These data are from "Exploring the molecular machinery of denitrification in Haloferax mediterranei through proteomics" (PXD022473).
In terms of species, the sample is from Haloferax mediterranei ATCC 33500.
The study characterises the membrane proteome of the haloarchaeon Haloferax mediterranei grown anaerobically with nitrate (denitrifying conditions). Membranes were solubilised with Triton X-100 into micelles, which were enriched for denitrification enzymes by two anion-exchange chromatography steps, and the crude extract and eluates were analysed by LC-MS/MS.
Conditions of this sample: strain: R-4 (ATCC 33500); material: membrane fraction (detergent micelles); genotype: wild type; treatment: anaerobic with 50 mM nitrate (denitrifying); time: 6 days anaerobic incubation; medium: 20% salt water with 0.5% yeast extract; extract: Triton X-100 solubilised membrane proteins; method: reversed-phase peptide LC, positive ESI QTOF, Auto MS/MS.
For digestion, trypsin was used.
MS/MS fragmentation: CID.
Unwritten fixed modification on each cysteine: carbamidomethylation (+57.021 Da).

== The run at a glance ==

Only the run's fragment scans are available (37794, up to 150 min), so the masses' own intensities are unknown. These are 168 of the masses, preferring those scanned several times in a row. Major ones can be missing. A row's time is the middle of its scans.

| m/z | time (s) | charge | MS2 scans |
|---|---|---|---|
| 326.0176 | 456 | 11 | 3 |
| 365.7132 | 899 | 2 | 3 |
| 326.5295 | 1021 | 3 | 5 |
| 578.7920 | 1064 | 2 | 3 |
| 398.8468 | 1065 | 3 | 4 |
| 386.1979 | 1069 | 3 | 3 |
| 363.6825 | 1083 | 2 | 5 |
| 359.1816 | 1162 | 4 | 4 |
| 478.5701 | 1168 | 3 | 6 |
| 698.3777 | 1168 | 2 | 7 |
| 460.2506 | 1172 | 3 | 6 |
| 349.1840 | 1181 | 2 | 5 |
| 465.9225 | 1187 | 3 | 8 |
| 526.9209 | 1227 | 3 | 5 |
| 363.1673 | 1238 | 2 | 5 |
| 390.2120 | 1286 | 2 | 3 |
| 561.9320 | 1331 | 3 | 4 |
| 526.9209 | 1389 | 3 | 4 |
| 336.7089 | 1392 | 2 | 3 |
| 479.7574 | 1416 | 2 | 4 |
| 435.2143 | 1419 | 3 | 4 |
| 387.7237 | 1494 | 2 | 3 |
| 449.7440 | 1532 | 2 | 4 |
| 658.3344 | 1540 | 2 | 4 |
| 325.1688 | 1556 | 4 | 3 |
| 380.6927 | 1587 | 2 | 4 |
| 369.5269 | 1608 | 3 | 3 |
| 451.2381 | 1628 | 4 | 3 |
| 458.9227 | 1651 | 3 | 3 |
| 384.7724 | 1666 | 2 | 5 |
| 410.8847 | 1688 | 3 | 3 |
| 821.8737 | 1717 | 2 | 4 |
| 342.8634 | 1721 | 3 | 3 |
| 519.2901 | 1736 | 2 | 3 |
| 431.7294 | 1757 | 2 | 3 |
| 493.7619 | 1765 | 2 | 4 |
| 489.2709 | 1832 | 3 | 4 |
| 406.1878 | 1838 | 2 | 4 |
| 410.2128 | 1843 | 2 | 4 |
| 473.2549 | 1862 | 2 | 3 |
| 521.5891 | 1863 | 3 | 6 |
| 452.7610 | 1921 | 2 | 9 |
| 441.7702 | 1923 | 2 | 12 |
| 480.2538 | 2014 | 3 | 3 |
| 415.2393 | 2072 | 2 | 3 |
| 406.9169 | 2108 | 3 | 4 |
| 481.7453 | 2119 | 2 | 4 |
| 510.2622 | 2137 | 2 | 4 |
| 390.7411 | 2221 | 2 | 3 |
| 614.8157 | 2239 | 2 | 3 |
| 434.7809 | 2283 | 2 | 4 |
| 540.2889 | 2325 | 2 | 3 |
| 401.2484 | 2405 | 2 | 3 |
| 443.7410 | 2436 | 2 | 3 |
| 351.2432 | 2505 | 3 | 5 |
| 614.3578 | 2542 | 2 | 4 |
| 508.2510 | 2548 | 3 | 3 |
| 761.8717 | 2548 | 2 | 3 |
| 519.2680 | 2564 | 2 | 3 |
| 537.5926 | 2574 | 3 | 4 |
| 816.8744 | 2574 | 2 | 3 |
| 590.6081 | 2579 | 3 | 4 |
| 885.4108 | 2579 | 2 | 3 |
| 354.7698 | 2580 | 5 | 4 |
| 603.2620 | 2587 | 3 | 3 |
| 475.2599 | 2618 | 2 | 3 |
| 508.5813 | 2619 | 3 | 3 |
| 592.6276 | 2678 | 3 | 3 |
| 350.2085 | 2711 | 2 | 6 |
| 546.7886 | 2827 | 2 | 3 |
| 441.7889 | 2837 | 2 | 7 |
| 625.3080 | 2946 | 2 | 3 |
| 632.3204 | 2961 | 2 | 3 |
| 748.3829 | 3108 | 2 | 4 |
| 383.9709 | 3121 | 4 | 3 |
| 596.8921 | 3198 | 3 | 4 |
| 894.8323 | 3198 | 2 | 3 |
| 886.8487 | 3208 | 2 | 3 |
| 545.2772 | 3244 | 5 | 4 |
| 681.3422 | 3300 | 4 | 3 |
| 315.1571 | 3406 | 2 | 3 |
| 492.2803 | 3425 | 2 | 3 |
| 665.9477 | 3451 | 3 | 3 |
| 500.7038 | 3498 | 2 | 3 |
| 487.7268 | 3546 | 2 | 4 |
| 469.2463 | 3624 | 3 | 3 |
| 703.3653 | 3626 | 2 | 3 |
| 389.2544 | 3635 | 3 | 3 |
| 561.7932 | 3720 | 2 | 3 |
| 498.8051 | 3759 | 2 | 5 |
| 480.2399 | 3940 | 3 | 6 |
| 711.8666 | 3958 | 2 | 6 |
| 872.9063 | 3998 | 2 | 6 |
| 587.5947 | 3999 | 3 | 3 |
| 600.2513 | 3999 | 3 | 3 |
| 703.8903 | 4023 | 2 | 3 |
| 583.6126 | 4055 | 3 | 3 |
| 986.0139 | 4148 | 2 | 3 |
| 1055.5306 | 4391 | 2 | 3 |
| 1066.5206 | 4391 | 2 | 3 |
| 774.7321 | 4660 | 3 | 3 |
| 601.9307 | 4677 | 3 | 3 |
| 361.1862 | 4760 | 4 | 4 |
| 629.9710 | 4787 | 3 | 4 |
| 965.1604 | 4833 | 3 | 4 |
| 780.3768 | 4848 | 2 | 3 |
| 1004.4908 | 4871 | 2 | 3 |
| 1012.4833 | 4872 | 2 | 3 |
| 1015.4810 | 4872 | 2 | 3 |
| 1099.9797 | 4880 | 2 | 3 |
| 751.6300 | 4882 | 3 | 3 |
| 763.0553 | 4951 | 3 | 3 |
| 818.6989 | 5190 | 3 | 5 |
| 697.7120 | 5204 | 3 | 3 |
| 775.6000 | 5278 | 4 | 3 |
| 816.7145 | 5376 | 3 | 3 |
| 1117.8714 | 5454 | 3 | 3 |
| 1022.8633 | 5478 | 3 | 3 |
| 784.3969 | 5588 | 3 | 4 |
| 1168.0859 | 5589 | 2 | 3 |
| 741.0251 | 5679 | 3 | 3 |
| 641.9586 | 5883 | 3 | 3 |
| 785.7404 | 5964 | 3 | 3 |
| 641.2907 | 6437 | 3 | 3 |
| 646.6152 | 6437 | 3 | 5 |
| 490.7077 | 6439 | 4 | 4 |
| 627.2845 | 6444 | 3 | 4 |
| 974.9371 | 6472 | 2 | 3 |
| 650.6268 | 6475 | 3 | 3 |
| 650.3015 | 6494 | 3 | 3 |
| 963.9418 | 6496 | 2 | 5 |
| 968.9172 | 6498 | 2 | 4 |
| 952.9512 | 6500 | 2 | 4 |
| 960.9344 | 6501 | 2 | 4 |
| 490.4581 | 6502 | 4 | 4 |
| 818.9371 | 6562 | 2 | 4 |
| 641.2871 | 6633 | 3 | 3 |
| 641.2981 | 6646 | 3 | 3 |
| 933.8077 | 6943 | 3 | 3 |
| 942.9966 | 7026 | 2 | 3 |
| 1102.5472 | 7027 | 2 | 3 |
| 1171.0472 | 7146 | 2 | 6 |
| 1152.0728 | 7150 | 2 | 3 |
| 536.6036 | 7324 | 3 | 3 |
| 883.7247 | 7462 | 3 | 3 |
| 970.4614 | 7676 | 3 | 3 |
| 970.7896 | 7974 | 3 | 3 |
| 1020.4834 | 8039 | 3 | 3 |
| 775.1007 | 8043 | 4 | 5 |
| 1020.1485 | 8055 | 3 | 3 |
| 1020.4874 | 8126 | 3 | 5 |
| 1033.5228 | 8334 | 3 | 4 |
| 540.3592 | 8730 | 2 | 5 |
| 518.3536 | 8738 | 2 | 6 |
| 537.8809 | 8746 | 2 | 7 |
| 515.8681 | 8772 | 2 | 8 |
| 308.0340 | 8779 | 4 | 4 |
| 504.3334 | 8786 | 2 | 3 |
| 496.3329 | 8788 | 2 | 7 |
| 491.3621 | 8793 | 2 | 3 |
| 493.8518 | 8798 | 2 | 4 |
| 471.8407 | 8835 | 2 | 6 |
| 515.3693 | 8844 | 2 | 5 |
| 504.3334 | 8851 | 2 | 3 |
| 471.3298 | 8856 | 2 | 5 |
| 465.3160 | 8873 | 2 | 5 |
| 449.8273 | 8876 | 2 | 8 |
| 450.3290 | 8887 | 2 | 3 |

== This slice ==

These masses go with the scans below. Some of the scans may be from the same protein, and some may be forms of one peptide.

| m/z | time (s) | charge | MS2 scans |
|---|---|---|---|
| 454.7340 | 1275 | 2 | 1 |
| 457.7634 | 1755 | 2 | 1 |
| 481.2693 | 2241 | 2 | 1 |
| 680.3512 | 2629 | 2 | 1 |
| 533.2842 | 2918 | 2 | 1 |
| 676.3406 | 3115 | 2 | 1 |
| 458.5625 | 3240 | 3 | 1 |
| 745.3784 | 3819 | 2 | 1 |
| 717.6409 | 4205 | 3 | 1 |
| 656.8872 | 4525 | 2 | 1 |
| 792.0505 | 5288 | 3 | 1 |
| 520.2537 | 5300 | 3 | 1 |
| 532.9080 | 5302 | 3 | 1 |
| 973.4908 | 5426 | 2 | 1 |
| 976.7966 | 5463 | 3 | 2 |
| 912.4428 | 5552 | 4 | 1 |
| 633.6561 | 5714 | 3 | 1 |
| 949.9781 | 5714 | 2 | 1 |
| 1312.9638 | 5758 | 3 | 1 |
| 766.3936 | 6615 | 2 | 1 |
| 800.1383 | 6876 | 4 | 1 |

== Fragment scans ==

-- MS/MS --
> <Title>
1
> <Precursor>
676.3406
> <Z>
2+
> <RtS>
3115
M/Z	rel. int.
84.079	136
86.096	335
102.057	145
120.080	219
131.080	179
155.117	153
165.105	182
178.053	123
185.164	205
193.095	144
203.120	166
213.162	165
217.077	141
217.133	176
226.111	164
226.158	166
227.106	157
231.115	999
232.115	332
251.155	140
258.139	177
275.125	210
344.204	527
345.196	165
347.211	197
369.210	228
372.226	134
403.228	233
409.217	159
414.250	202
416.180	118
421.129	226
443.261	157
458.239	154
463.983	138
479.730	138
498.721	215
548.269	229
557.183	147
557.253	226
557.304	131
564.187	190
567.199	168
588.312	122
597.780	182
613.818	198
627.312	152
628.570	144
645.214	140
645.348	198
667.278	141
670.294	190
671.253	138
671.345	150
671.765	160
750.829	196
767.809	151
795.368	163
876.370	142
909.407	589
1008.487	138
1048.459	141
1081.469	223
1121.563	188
Match: VMLVNGDGYVER
Chance of being right: 65%
Runners-up: none of these [35%]
Ion assignments: 86.096 = imm(L/I), 203.120 = a2, 231.115 = b2, 344.204 = b3, 403.228 = y3, 443.261 = b4, 557.304 = b5, 795.368 = y7, 909.407 = y8, 1008.487 = y9, 1121.563 = y10

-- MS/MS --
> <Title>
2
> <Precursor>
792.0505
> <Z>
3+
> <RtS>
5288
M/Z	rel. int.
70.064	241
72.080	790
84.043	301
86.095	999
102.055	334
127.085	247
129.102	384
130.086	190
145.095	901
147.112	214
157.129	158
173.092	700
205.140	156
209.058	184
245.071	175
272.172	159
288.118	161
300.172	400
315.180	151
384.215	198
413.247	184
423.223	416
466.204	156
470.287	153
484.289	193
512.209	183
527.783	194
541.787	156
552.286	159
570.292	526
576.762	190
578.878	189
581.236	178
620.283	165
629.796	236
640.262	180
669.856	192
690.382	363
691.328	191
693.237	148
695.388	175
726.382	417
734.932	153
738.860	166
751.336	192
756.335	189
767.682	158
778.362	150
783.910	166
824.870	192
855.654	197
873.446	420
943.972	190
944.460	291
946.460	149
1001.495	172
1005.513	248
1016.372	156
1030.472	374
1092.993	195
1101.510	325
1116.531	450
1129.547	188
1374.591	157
Match: TADEAEAKDVVEDQFGVFFEK
Chance of being right: 90%
Ion assignments: 72.080 = imm(V), 84.043 = imm(E-H2O), 102.055 = imm(E), 129.102 = y1-H2O, 130.086 = y1-NH3, 145.095 = a2, 147.112 = y1, 173.092 = b2, 288.118 = b3, 423.223 = y3, 466.204 = b9²⁺, 552.286 = y4-H2O, 570.292 = y4, 629.796 = b12²⁺, 726.382 = y6, 751.336 = b14²⁺, 824.870 = b15²⁺, 873.446 = y7, 943.972 = y16²⁺, 1001.495 = y8, 1030.472 = b10, 1092.993 = y19-NH3²⁺, 1101.510 = y19²⁺, 1116.531 = y9, 1129.547 = b11

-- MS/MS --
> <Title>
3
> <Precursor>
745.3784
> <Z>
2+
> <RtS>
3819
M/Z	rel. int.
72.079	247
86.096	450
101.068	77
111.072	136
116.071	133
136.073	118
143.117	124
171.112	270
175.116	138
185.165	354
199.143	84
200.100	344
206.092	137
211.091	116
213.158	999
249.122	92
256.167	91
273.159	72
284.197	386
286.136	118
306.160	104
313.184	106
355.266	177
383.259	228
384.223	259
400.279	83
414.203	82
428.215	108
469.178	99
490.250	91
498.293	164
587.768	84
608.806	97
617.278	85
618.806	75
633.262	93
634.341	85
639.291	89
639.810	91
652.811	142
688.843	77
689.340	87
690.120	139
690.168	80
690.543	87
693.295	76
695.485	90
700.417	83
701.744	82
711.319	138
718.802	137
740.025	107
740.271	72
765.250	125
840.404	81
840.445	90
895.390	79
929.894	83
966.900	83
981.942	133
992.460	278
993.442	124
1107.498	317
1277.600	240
Match: IVAVDPDDAFSNVK
Chance of being right: 90%
Ion assignments: 72.079 = imm(V), 86.096 = imm(L/I), 185.165 = a2, 213.158 = b2, 284.197 = b3, 383.259 = b4, 498.293 = b5, 688.843 = y13²⁺, 689.340 = y13²⁺ isotope, 992.460 = y9, 1107.498 = y10, 1277.600 = y12

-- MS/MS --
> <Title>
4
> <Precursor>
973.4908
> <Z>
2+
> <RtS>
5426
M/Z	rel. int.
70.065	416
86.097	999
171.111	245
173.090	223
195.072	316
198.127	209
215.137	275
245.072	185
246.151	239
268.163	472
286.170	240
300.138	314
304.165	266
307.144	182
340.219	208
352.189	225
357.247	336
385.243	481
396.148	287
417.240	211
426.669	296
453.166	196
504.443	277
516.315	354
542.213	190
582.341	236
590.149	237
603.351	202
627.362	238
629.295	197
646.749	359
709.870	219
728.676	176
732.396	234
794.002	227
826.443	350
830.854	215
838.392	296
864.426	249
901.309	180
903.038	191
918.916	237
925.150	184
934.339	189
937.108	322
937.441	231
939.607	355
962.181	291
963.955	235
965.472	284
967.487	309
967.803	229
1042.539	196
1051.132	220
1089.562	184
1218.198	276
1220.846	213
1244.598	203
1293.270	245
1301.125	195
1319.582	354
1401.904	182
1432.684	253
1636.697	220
Match: LTAVEIDDDELESVLER
Chance of being right: 99%
Ion assignments: 86.097 = imm(L/I), 215.137 = b2, 268.163 = b3-H2O, 304.165 = y2, 385.243 = b4, 417.240 = y3, 516.315 = y4, 603.351 = y5, 627.362 = b6, 732.396 = y6, 1089.562 = y9, 1319.582 = y11, 1432.684 = y12

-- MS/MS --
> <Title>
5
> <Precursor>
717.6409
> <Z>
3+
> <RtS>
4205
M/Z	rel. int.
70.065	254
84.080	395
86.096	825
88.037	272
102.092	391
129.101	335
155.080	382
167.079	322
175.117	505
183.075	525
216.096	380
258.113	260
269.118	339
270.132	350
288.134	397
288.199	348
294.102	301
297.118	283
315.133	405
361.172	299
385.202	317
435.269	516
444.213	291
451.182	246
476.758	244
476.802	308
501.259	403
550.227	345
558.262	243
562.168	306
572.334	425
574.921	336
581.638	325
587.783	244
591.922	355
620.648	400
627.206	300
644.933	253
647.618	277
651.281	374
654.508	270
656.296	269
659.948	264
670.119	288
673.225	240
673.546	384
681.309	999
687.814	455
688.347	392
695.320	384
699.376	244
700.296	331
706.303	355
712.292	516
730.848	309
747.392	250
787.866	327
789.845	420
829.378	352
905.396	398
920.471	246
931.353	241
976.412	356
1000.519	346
Match: EANDM[Oxidation]NVDMDAGNWHFLR
Chance of being right: 99%
Ion assignments: 86.096 = imm(L/I), 175.117 = y1, 183.075 = b2-H2O, 288.199 = y2, 297.118 = b3-H2O, 315.133 = b3, 435.269 = y3, 558.262 = y9²⁺, 572.334 = y4, 673.225 = b6-H2O, 681.309 = y11²⁺, 730.848 = y12²⁺, 787.866 = y13²⁺, 1000.519 = y8

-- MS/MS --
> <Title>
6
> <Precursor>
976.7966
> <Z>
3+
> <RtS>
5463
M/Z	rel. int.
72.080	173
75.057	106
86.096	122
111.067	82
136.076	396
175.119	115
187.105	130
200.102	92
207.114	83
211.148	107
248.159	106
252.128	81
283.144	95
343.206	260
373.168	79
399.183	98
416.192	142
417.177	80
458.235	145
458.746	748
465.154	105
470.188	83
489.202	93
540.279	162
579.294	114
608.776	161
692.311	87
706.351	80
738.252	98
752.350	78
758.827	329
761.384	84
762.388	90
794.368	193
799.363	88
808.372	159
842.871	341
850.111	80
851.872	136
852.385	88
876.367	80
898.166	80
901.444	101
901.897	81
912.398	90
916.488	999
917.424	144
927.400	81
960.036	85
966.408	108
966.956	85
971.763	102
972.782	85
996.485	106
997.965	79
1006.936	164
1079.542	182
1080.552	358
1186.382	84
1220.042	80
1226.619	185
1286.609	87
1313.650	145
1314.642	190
Match: EAQIHSISEGYADDVSFYPITFDPAR
Chance of being right: 90%
Ion assignments: 72.080 = imm(V), 86.096 = imm(L/I), 136.076 = imm(Y), 175.119 = y1, 200.102 = internal AQ, 343.206 = y3, 458.235 = y4, 458.746 = y8²⁺, 540.279 = y9²⁺, 579.294 = b5, 692.311 = b13-H2O²⁺, 706.351 = y6, 758.827 = b14²⁺, 761.384 = b7-H2O, 762.388 = b7-NH3, 799.363 = b15-H2O²⁺, 808.372 = b15²⁺, 842.871 = b16-H2O²⁺, 851.872 = b16²⁺, 916.488 = y8, 1006.936 = b18²⁺, 1079.542 = y9, 1226.619 = y10, 1286.609 = b12, 1313.650 = y11

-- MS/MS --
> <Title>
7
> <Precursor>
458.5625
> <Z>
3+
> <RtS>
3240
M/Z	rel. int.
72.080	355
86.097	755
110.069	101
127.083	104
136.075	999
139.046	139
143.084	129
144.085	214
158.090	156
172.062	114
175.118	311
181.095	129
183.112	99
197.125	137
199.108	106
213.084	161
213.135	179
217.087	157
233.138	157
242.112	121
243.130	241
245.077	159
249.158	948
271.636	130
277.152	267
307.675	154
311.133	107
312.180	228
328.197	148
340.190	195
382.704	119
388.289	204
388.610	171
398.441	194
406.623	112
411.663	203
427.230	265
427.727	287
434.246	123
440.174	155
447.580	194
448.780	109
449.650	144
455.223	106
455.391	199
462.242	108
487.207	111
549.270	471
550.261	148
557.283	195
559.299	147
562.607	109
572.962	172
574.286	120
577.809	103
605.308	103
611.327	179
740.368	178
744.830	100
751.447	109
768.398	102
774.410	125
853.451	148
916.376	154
Match: YLDEIEGELHR
Chance of being right: 99%
Ion assignments: 86.097 = imm(L/I), 110.069 = imm(H), 136.075 = imm(Y), 158.090 = y1-NH3, 175.118 = y1, 213.135 = y3²⁺, 245.077 = internal DE, 249.158 = a2, 277.152 = b2, 312.180 = y2, 427.230 = y7²⁺, 487.207 = internal DEIE, 549.270 = y9²⁺, 611.327 = y5, 740.368 = y6, 853.451 = y7

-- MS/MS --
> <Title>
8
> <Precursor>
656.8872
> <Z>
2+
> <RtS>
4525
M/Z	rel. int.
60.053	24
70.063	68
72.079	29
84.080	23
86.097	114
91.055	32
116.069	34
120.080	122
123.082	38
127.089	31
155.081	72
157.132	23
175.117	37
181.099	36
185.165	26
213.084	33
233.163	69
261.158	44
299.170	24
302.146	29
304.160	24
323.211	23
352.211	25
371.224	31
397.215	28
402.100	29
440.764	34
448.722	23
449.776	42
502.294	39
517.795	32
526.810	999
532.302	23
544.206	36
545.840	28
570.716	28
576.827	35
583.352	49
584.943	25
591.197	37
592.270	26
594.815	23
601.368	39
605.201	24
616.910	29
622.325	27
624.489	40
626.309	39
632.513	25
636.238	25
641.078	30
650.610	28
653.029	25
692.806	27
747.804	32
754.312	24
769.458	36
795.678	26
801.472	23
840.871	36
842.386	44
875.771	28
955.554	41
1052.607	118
Match: FLPGPVTVVVER
Chance of being right: 99%
Ion assignments: 70.063 = imm(P), 72.079 = imm(V), 86.097 = imm(L/I), 120.080 = imm(F), 155.081 = internal PG, 175.117 = y1, 233.163 = a2, 261.158 = b2, 304.160 = y2, 440.764 = y8-H2O²⁺, 449.776 = y8²⁺, 502.294 = y4, 517.795 = y10-H2O²⁺, 526.810 = y10²⁺, 583.352 = y11²⁺, 601.368 = y5, 801.472 = y7, 955.554 = y9, 1052.607 = y10

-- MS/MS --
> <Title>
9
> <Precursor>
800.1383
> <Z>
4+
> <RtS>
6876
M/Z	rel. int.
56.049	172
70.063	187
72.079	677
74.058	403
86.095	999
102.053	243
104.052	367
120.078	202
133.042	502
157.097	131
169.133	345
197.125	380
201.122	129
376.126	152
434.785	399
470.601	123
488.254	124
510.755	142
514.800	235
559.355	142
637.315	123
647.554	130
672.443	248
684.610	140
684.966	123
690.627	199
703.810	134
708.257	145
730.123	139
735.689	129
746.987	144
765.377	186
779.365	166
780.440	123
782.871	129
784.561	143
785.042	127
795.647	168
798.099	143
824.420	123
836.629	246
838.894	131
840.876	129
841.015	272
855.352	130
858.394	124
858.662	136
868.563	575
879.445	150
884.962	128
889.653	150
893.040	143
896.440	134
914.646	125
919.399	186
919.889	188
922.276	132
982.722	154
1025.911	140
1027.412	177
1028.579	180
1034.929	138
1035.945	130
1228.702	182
Match: DIDGPHFHTFFFTNCMTVCPVLISALR via the M+2 peak
Chance of being right: 85%
Runners-up: DIDGPHFHTFFFTN[Deamidated]CMTVCPVLISALR via the M+1 peak [5%]
The extra dalton could be deamidation or an isotope peak.
Ion assignments (top candidate): 70.063 = imm(P), 72.079 = imm(V), 86.095 = imm(L/I), 104.052 = imm(M), 120.078 = imm(F), 133.042 = imm(C(cam)), 201.122 = a2, 376.126 = internal TNC, 434.785 = y8²⁺, 514.800 = y9²⁺, 559.355 = y5, 672.443 = y6, 838.894 = b14²⁺, 868.563 = y8, 919.399 = b8, 1028.579 = y9, 1034.929 = b17²⁺, 1228.702 = y11

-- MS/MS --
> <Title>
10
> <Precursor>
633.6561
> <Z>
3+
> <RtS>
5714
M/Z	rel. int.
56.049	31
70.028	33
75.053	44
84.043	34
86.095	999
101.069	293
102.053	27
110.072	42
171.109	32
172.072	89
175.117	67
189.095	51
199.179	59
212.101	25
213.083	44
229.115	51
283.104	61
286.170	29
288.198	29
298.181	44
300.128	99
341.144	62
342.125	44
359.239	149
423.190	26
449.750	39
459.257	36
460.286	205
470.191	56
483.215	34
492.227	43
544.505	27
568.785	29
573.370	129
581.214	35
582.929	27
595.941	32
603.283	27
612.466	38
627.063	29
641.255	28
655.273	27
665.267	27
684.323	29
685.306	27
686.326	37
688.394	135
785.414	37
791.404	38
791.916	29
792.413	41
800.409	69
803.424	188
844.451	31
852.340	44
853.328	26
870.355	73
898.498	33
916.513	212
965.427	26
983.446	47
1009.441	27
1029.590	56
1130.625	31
Match: GNQPDEQTLLDDLTALR
Chance of being right: 99%
Ion assignments: 84.043 = imm(E-H2O), 86.095 = imm(L/I), 101.069 = imm(Q), 172.072 = b2, 175.117 = y1, 229.115 = internal LD, 283.104 = b3-NH3, 288.198 = y2, 300.128 = b3, 341.144 = internal QPD, 359.239 = y3, 449.750 = y8-H2O²⁺, 460.286 = y4, 573.370 = y5, 641.255 = b6, 688.394 = y6, 785.414 = y7-H2O, 791.404 = y14-H2O²⁺, 800.409 = y14²⁺, 803.424 = y7, 852.340 = b8-H2O, 853.328 = b8-NH3, 870.355 = b8, 898.498 = y8-H2O, 916.513 = y8, 965.427 = b9-H2O, 983.446 = b9, 1029.590 = y9, 1130.625 = y10

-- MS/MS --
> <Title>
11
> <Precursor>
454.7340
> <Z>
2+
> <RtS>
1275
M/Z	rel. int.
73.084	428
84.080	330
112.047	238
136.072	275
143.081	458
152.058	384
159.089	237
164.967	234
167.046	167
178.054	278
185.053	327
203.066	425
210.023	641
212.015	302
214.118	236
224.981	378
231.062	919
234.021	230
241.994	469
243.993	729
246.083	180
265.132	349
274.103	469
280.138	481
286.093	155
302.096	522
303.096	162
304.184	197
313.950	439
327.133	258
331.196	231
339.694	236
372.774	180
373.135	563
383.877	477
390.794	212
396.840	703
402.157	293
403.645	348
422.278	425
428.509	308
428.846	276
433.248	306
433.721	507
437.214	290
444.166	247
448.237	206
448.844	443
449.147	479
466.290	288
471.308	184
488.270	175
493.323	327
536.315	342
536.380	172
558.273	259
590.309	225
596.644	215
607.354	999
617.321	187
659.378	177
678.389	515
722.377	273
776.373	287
Match: DDAAAFKK[Carbamyl]
Chance of being right: 60%
Runners-up: DDAAAFK[Carbamyl]K [10%]; none of these [30%]
Too few site-determining ions to place the modification firmly.
Ion assignments (top candidate): 84.080 = imm(K-NH3), 203.066 = a2, 214.118 = internal AAA, 231.062 = b2, 274.103 = a3, 302.096 = b3, 304.184 = y5²⁺, 339.694 = y6²⁺, 373.135 = b4, 444.166 = b5, 536.315 = y4, 607.354 = y5, 678.389 = y6

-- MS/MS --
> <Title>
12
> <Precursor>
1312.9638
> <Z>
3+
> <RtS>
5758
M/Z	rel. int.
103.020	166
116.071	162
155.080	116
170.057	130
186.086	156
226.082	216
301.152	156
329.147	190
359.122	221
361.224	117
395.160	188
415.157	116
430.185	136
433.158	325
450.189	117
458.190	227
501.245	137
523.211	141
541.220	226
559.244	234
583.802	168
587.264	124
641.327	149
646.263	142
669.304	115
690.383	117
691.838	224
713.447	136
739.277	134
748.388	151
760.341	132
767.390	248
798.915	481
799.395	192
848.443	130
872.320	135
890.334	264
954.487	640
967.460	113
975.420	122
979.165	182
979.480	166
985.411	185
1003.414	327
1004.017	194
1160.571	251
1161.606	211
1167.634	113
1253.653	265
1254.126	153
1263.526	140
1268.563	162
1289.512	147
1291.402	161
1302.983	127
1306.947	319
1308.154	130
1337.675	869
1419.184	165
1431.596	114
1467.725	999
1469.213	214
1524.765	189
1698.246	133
Match: ENDVTSEDLPYPAWGQQVPDVTLTDPIHETEVSVR
Chance of being right: 99%
Ion assignments: 186.086 = internal GQ, 226.082 = b2-H2O, 359.122 = b3, 361.224 = y3, 433.158 = internal TSED, 458.190 = b4, 541.220 = b5-H2O, 559.244 = b5, 583.802 = y10²⁺, 641.327 = y11²⁺, 646.263 = b6, 690.383 = y6, 691.838 = y12²⁺, 748.388 = y13²⁺, 798.915 = y14²⁺, 848.443 = y15²⁺, 872.320 = b8-H2O, 890.334 = b8, 954.487 = y17²⁺, 975.420 = a9, 985.411 = b9-H2O, 1003.414 = b9, 1004.017 = y18²⁺, 1160.571 = y21²⁺, 1253.653 = y22²⁺, 1263.526 = b11, 1306.947 = precursor-H2O³⁺, 1337.675 = y24²⁺, 1419.184 = y25²⁺, 1467.725 = y26²⁺

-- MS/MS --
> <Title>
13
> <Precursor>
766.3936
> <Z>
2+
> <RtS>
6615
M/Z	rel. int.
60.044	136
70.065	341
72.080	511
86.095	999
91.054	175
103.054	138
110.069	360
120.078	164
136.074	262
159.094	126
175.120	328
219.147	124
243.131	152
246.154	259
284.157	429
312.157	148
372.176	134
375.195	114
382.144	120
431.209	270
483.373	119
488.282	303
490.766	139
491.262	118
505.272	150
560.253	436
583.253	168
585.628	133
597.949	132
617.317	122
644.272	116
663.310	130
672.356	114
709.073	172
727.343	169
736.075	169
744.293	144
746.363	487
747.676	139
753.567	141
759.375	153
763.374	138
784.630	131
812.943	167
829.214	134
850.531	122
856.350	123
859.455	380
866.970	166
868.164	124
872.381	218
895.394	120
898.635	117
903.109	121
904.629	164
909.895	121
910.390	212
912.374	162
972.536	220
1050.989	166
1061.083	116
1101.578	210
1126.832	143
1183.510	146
Match: TSLEELIEELEAR
Chance of being right: 99%
Ion assignments: 60.044 = imm(S), 86.095 = imm(L/I), 175.120 = y1, 246.154 = y2, 284.157 = b3-H2O, 372.176 = internal LEE, 375.195 = y3, 431.209 = b4, 488.282 = y4, 560.253 = b5, 617.317 = y5, 672.356 = y11²⁺, 746.363 = y6, 859.455 = y7, 972.536 = y8, 1101.578 = y9

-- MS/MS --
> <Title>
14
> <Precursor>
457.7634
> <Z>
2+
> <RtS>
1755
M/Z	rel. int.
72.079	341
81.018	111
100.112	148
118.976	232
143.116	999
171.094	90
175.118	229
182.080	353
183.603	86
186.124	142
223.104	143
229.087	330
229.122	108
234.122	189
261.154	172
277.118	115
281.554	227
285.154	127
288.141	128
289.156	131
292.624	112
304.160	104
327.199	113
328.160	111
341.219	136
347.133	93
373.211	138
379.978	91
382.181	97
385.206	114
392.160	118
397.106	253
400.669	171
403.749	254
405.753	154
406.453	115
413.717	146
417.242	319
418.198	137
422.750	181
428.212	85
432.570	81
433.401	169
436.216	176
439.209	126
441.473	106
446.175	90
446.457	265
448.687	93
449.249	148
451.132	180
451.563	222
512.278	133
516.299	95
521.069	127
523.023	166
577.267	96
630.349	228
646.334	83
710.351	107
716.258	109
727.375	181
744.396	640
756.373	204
Match: AVNNVLER
Chance of being right: 90%
Ion assignments: 72.079 = imm(V), 143.116 = a2, 175.118 = y1, 285.154 = b3, 304.160 = y2, 327.199 = internal NVL, 328.160 = internal VNN, 413.717 = y7-NH3²⁺, 417.242 = y3, 630.349 = y5, 727.375 = y6-NH3, 744.396 = y6

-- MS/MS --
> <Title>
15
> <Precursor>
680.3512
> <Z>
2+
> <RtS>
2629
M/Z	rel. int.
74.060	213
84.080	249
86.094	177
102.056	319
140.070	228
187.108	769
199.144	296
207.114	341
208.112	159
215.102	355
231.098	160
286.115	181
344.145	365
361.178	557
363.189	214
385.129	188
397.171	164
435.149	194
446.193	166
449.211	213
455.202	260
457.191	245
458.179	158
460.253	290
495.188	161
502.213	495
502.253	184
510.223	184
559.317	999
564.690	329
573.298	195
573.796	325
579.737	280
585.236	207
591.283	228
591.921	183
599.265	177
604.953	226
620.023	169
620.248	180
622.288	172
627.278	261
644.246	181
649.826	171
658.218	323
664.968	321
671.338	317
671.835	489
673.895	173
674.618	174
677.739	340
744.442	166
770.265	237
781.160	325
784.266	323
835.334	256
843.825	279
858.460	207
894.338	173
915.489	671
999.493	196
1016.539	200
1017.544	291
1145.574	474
Match: DVETGDAIVVEGR
Chance of being right: 90%
Ion assignments: 74.060 = imm(T), 86.094 = imm(L/I), 102.056 = imm(E), 187.108 = a2, 215.102 = b2, 344.145 = b3, 361.178 = y3, 460.253 = y4, 502.213 = b5, 559.317 = y5, 573.298 = y11²⁺, 671.338 = precursor-H2O²⁺, 671.835 = precursor-NH3²⁺, 858.460 = y8, 915.489 = y9, 999.493 = b10, 1016.539 = y10, 1145.574 = y11

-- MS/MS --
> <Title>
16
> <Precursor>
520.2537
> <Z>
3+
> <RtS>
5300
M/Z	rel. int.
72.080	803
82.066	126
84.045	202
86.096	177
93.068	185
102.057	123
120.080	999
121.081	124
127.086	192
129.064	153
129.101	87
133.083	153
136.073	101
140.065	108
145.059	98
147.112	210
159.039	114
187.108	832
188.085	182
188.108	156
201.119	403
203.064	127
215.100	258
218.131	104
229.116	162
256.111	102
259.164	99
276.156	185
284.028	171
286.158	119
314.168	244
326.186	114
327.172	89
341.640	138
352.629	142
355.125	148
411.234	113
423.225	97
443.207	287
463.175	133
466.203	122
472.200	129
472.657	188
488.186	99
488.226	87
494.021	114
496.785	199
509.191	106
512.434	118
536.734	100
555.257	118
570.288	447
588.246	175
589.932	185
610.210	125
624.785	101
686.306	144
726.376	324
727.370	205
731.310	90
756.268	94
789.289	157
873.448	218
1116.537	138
Against scan 2, the neutral mass is about 815.39 Da lighter. Recurring here: scan 2's y1, y3, y4, y6, y7 and y9.
Match: DVVEDQFGVFFEK
Chance of being right: 99%
Ion assignments: 72.080 = imm(V), 120.080 = imm(F), 129.101 = y1-H2O, 147.112 = y1, 187.108 = a2, 215.100 = b2, 229.116 = internal VE, 276.156 = y2, 314.168 = b3, 423.225 = y3, 443.207 = b4, 472.200 = internal VEDQ, 570.288 = y4, 686.306 = b6, 726.376 = y6, 873.448 = y7, 1116.537 = y9

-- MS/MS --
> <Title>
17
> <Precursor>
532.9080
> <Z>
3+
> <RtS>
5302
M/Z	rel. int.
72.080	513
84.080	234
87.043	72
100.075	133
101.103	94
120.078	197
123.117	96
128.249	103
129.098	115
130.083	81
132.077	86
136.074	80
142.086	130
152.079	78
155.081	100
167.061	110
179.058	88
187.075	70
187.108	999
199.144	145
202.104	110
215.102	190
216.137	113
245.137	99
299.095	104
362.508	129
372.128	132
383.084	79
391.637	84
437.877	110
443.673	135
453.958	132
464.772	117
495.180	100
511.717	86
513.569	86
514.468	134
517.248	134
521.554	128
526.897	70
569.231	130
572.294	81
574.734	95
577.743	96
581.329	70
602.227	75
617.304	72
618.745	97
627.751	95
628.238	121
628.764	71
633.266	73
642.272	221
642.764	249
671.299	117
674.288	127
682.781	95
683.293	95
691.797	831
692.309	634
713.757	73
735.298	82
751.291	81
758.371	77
Match: none found

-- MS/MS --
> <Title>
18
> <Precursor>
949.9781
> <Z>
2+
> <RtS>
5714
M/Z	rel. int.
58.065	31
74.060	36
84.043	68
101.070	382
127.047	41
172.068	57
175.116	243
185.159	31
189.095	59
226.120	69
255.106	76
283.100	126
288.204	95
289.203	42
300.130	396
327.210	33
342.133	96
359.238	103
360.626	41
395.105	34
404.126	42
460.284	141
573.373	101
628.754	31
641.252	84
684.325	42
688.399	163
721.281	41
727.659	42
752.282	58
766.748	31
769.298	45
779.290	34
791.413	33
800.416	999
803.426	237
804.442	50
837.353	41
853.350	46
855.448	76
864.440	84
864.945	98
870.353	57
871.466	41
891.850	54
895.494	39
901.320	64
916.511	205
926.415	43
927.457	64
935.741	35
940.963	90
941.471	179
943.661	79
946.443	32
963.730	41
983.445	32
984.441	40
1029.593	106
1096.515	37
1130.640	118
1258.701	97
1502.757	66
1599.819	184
The same neutral mass as scan 10, in a different charge state and at about the same time. The peaks in common include scan 10's y4, y5, y6, y7, y8, y9, y10 and y14²⁺.
Match: GNQPDEQTLLDDLTALR
Chance of being right: 99%
Ion assignments: 74.060 = imm(T), 84.043 = imm(E-H2O), 101.070 = imm(Q), 172.068 = b2, 175.116 = y1, 226.120 = internal QP, 283.100 = b3-NH3, 288.204 = y2, 300.130 = b3, 359.238 = y3, 460.284 = y4, 573.373 = y5, 641.252 = b6, 688.399 = y6, 752.282 = b7-NH3, 769.298 = b7, 791.413 = y14-H2O²⁺, 800.416 = y14²⁺, 803.426 = y7, 855.448 = y15-H2O²⁺, 864.440 = y15²⁺, 864.945 = y15²⁺ isotope, 870.353 = b8, 916.511 = y8, 940.963 = precursor-H2O²⁺, 941.471 = precursor-NH3²⁺, 983.445 = b9, 984.441 = b9 isotope, 1029.593 = y9, 1096.515 = b10, 1130.640 = y10, 1258.701 = y11, 1502.757 = y13, 1599.819 = y14

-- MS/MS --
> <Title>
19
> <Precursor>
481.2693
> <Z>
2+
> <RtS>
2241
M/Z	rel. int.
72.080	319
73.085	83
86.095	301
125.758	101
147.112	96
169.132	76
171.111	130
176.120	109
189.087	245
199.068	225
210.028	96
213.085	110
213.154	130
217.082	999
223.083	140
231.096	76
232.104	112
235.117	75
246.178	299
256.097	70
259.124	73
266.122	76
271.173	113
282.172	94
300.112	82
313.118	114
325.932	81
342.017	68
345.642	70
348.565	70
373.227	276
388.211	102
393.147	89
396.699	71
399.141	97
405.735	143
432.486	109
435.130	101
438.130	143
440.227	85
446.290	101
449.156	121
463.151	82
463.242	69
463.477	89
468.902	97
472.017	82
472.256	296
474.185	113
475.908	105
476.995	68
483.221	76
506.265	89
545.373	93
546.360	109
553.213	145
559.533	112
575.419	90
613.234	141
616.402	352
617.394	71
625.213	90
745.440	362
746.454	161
Match: DTEAVSLVK
Chance of being right: 90%
Ion assignments: 72.080 = imm(V), 86.095 = imm(L/I), 147.112 = y1, 171.111 = internal AV, 189.087 = a2, 199.068 = b2-H2O, 213.085 = internal TE-H2O, 217.082 = b2, 231.096 = internal TE, 246.178 = y2, 373.227 = y7²⁺, 446.290 = y4, 472.256 = precursor-H2O²⁺, 545.373 = y5, 616.402 = y6, 745.440 = y7

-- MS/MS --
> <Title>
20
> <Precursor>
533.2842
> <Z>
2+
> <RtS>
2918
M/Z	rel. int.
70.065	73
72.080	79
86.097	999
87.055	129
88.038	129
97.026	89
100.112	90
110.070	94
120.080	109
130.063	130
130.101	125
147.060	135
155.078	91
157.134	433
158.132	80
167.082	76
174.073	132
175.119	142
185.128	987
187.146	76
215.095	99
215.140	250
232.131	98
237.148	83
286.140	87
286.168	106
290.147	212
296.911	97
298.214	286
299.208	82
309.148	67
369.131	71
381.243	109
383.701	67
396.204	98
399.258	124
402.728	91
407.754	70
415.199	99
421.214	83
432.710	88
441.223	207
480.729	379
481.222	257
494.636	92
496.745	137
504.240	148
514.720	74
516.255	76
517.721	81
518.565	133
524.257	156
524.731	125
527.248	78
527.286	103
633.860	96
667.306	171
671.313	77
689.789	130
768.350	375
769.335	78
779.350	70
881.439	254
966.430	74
Match: AILTYVDDR
Chance of being right: 99%
Ion assignments: 72.080 = imm(V), 86.097 = imm(L/I), 157.134 = a2, 175.119 = y1, 185.128 = b2, 187.146 = internal LT-CO, 215.140 = internal LT, 290.147 = y2, 298.214 = b3, 381.243 = b4-H2O, 399.258 = b4, 432.710 = y7-NH3²⁺, 441.223 = y7²⁺, 504.240 = y4, 667.306 = y5, 768.350 = y6, 881.439 = y7

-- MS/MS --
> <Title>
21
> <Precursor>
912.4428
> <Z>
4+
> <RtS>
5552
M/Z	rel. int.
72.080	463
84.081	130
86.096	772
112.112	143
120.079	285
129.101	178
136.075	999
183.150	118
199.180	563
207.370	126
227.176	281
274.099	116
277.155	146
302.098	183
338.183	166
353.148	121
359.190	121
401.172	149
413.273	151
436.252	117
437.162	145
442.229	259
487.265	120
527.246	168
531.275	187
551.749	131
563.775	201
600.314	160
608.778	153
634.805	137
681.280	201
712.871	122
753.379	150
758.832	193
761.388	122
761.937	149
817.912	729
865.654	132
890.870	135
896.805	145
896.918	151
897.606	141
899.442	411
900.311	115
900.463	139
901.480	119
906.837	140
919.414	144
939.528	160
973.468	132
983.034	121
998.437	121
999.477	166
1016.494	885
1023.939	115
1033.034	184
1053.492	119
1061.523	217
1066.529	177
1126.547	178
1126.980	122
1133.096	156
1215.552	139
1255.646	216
Match: EAQIHSISEGYADDVSFYPITFDPARDDAAAFK
Chance of being right: 90%
Ion assignments: 72.080 = imm(V), 84.081 = imm(K-NH3), 86.096 = imm(L/I), 120.079 = imm(F), 129.101 = y1-H2O, 136.075 = imm(Y), 277.155 = y2-NH3, 302.098 = internal ADD, 338.183 = internal IHS, 436.252 = y4, 442.229 = b4, 531.275 = y10²⁺, 634.805 = b12-H2O²⁺, 758.832 = b14²⁺, 761.388 = b7-H2O, 817.912 = y15²⁺, 899.442 = y16²⁺, 998.437 = b18-NH3²⁺, 1016.494 = y18²⁺, 1061.523 = y10, 1215.552 = b11

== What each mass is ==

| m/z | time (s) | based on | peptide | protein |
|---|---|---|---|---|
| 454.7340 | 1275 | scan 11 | DDAAAFKK[Carbamyl] (uncertain) | Photosynthetic protein synthase I (I3R401), if the peptide is right |
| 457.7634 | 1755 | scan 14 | AVNNVLER | Universal stress protein UspA (A0A059TZ39) |
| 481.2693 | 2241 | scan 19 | DTEAVSLVK | trmB |
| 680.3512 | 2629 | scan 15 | DVETGDAIVVEGR | trmB |
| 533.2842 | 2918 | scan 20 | AILTYVDDR | Universal stress protein UspA (A0A059TZ39) |
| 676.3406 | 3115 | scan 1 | VMLVNGDGYVER (uncertain) | Photosynthetic protein synthase I (I3R401), if the peptide is right |
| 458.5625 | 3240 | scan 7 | YLDEIEGELHR | Uncharacterized protein (I3R0R2) |
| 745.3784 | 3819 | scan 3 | IVAVDPDDAFSNVK | trmB |
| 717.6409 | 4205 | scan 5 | EANDM[Oxidation]NVDMDAGNWHFLR | Photosynthetic protein synthase I (I3R401) |
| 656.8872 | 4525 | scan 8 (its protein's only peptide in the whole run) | FLPGPVTVVVER | sua5 (rests on one peptide) |
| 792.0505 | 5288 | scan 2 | TADEAEAKDVVEDQFGVFFEK | Photosynthetic protein synthase I (I3R401) |
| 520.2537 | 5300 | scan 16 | DVVEDQFGVFFEK | Photosynthetic protein synthase I (I3R401) |
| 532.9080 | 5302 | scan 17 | not assigned | - |
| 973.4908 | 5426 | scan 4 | LTAVEIDDDELESVLER | Uncharacterized protein (I3R0R2) |
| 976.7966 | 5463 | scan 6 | EAQIHSISEGYADDVSFYPITFDPAR | Photosynthetic protein synthase I (I3R401) |
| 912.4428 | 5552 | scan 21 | EAQIHSISEGYADDVSFYPITFDPARDDAAAFK | Photosynthetic protein synthase I (I3R401) |
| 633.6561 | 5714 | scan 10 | GNQPDEQTLLDDLTALR | Photosynthetic protein synthase I (I3R401) |
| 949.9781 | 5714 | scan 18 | GNQPDEQTLLDDLTALR | Photosynthetic protein synthase I (I3R401) |
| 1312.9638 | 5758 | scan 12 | ENDVTSEDLPYPAWGQQVPDVTLTDPIHETEVSVR | Photosynthetic protein synthase I (I3R401) |
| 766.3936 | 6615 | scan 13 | TSLEELIEELEAR | trmB |
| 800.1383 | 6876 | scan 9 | DIDGPHFHTFFFTNCMTVCPVLISALR via the M+2 peak | Photosynthetic protein synthase I (I3R401) |

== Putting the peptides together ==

- Scans 2, 5, 6, 9, 10, 12, 16, 18 and 21: 8 peptides of Photosynthetic protein synthase I (HFX_1248, I3R401). These scans cover residues 39-133, 135-173 and 205-221 of its 223 residues. Scans 1 and 11 may belong here too.
- Scans 3, 13, 15 and 19: 4 peptides of ArsR family transcriptional regulator (trmB, I3R819). These scans cover residues 74-100, 107-115 and 286-298 of its 353 residues.
- Scans 4 and 7: 2 peptides of Uncharacterized protein (HFX_0080, I3R0R2). These scans cover residues 72-99 of its 105 residues.
- Scans 14 and 20: 2 peptides of Universal stress protein UspA (BM92_15520, A0A059TZ39). These scans cover residues 64-71 and 92-100 of its 149 residues.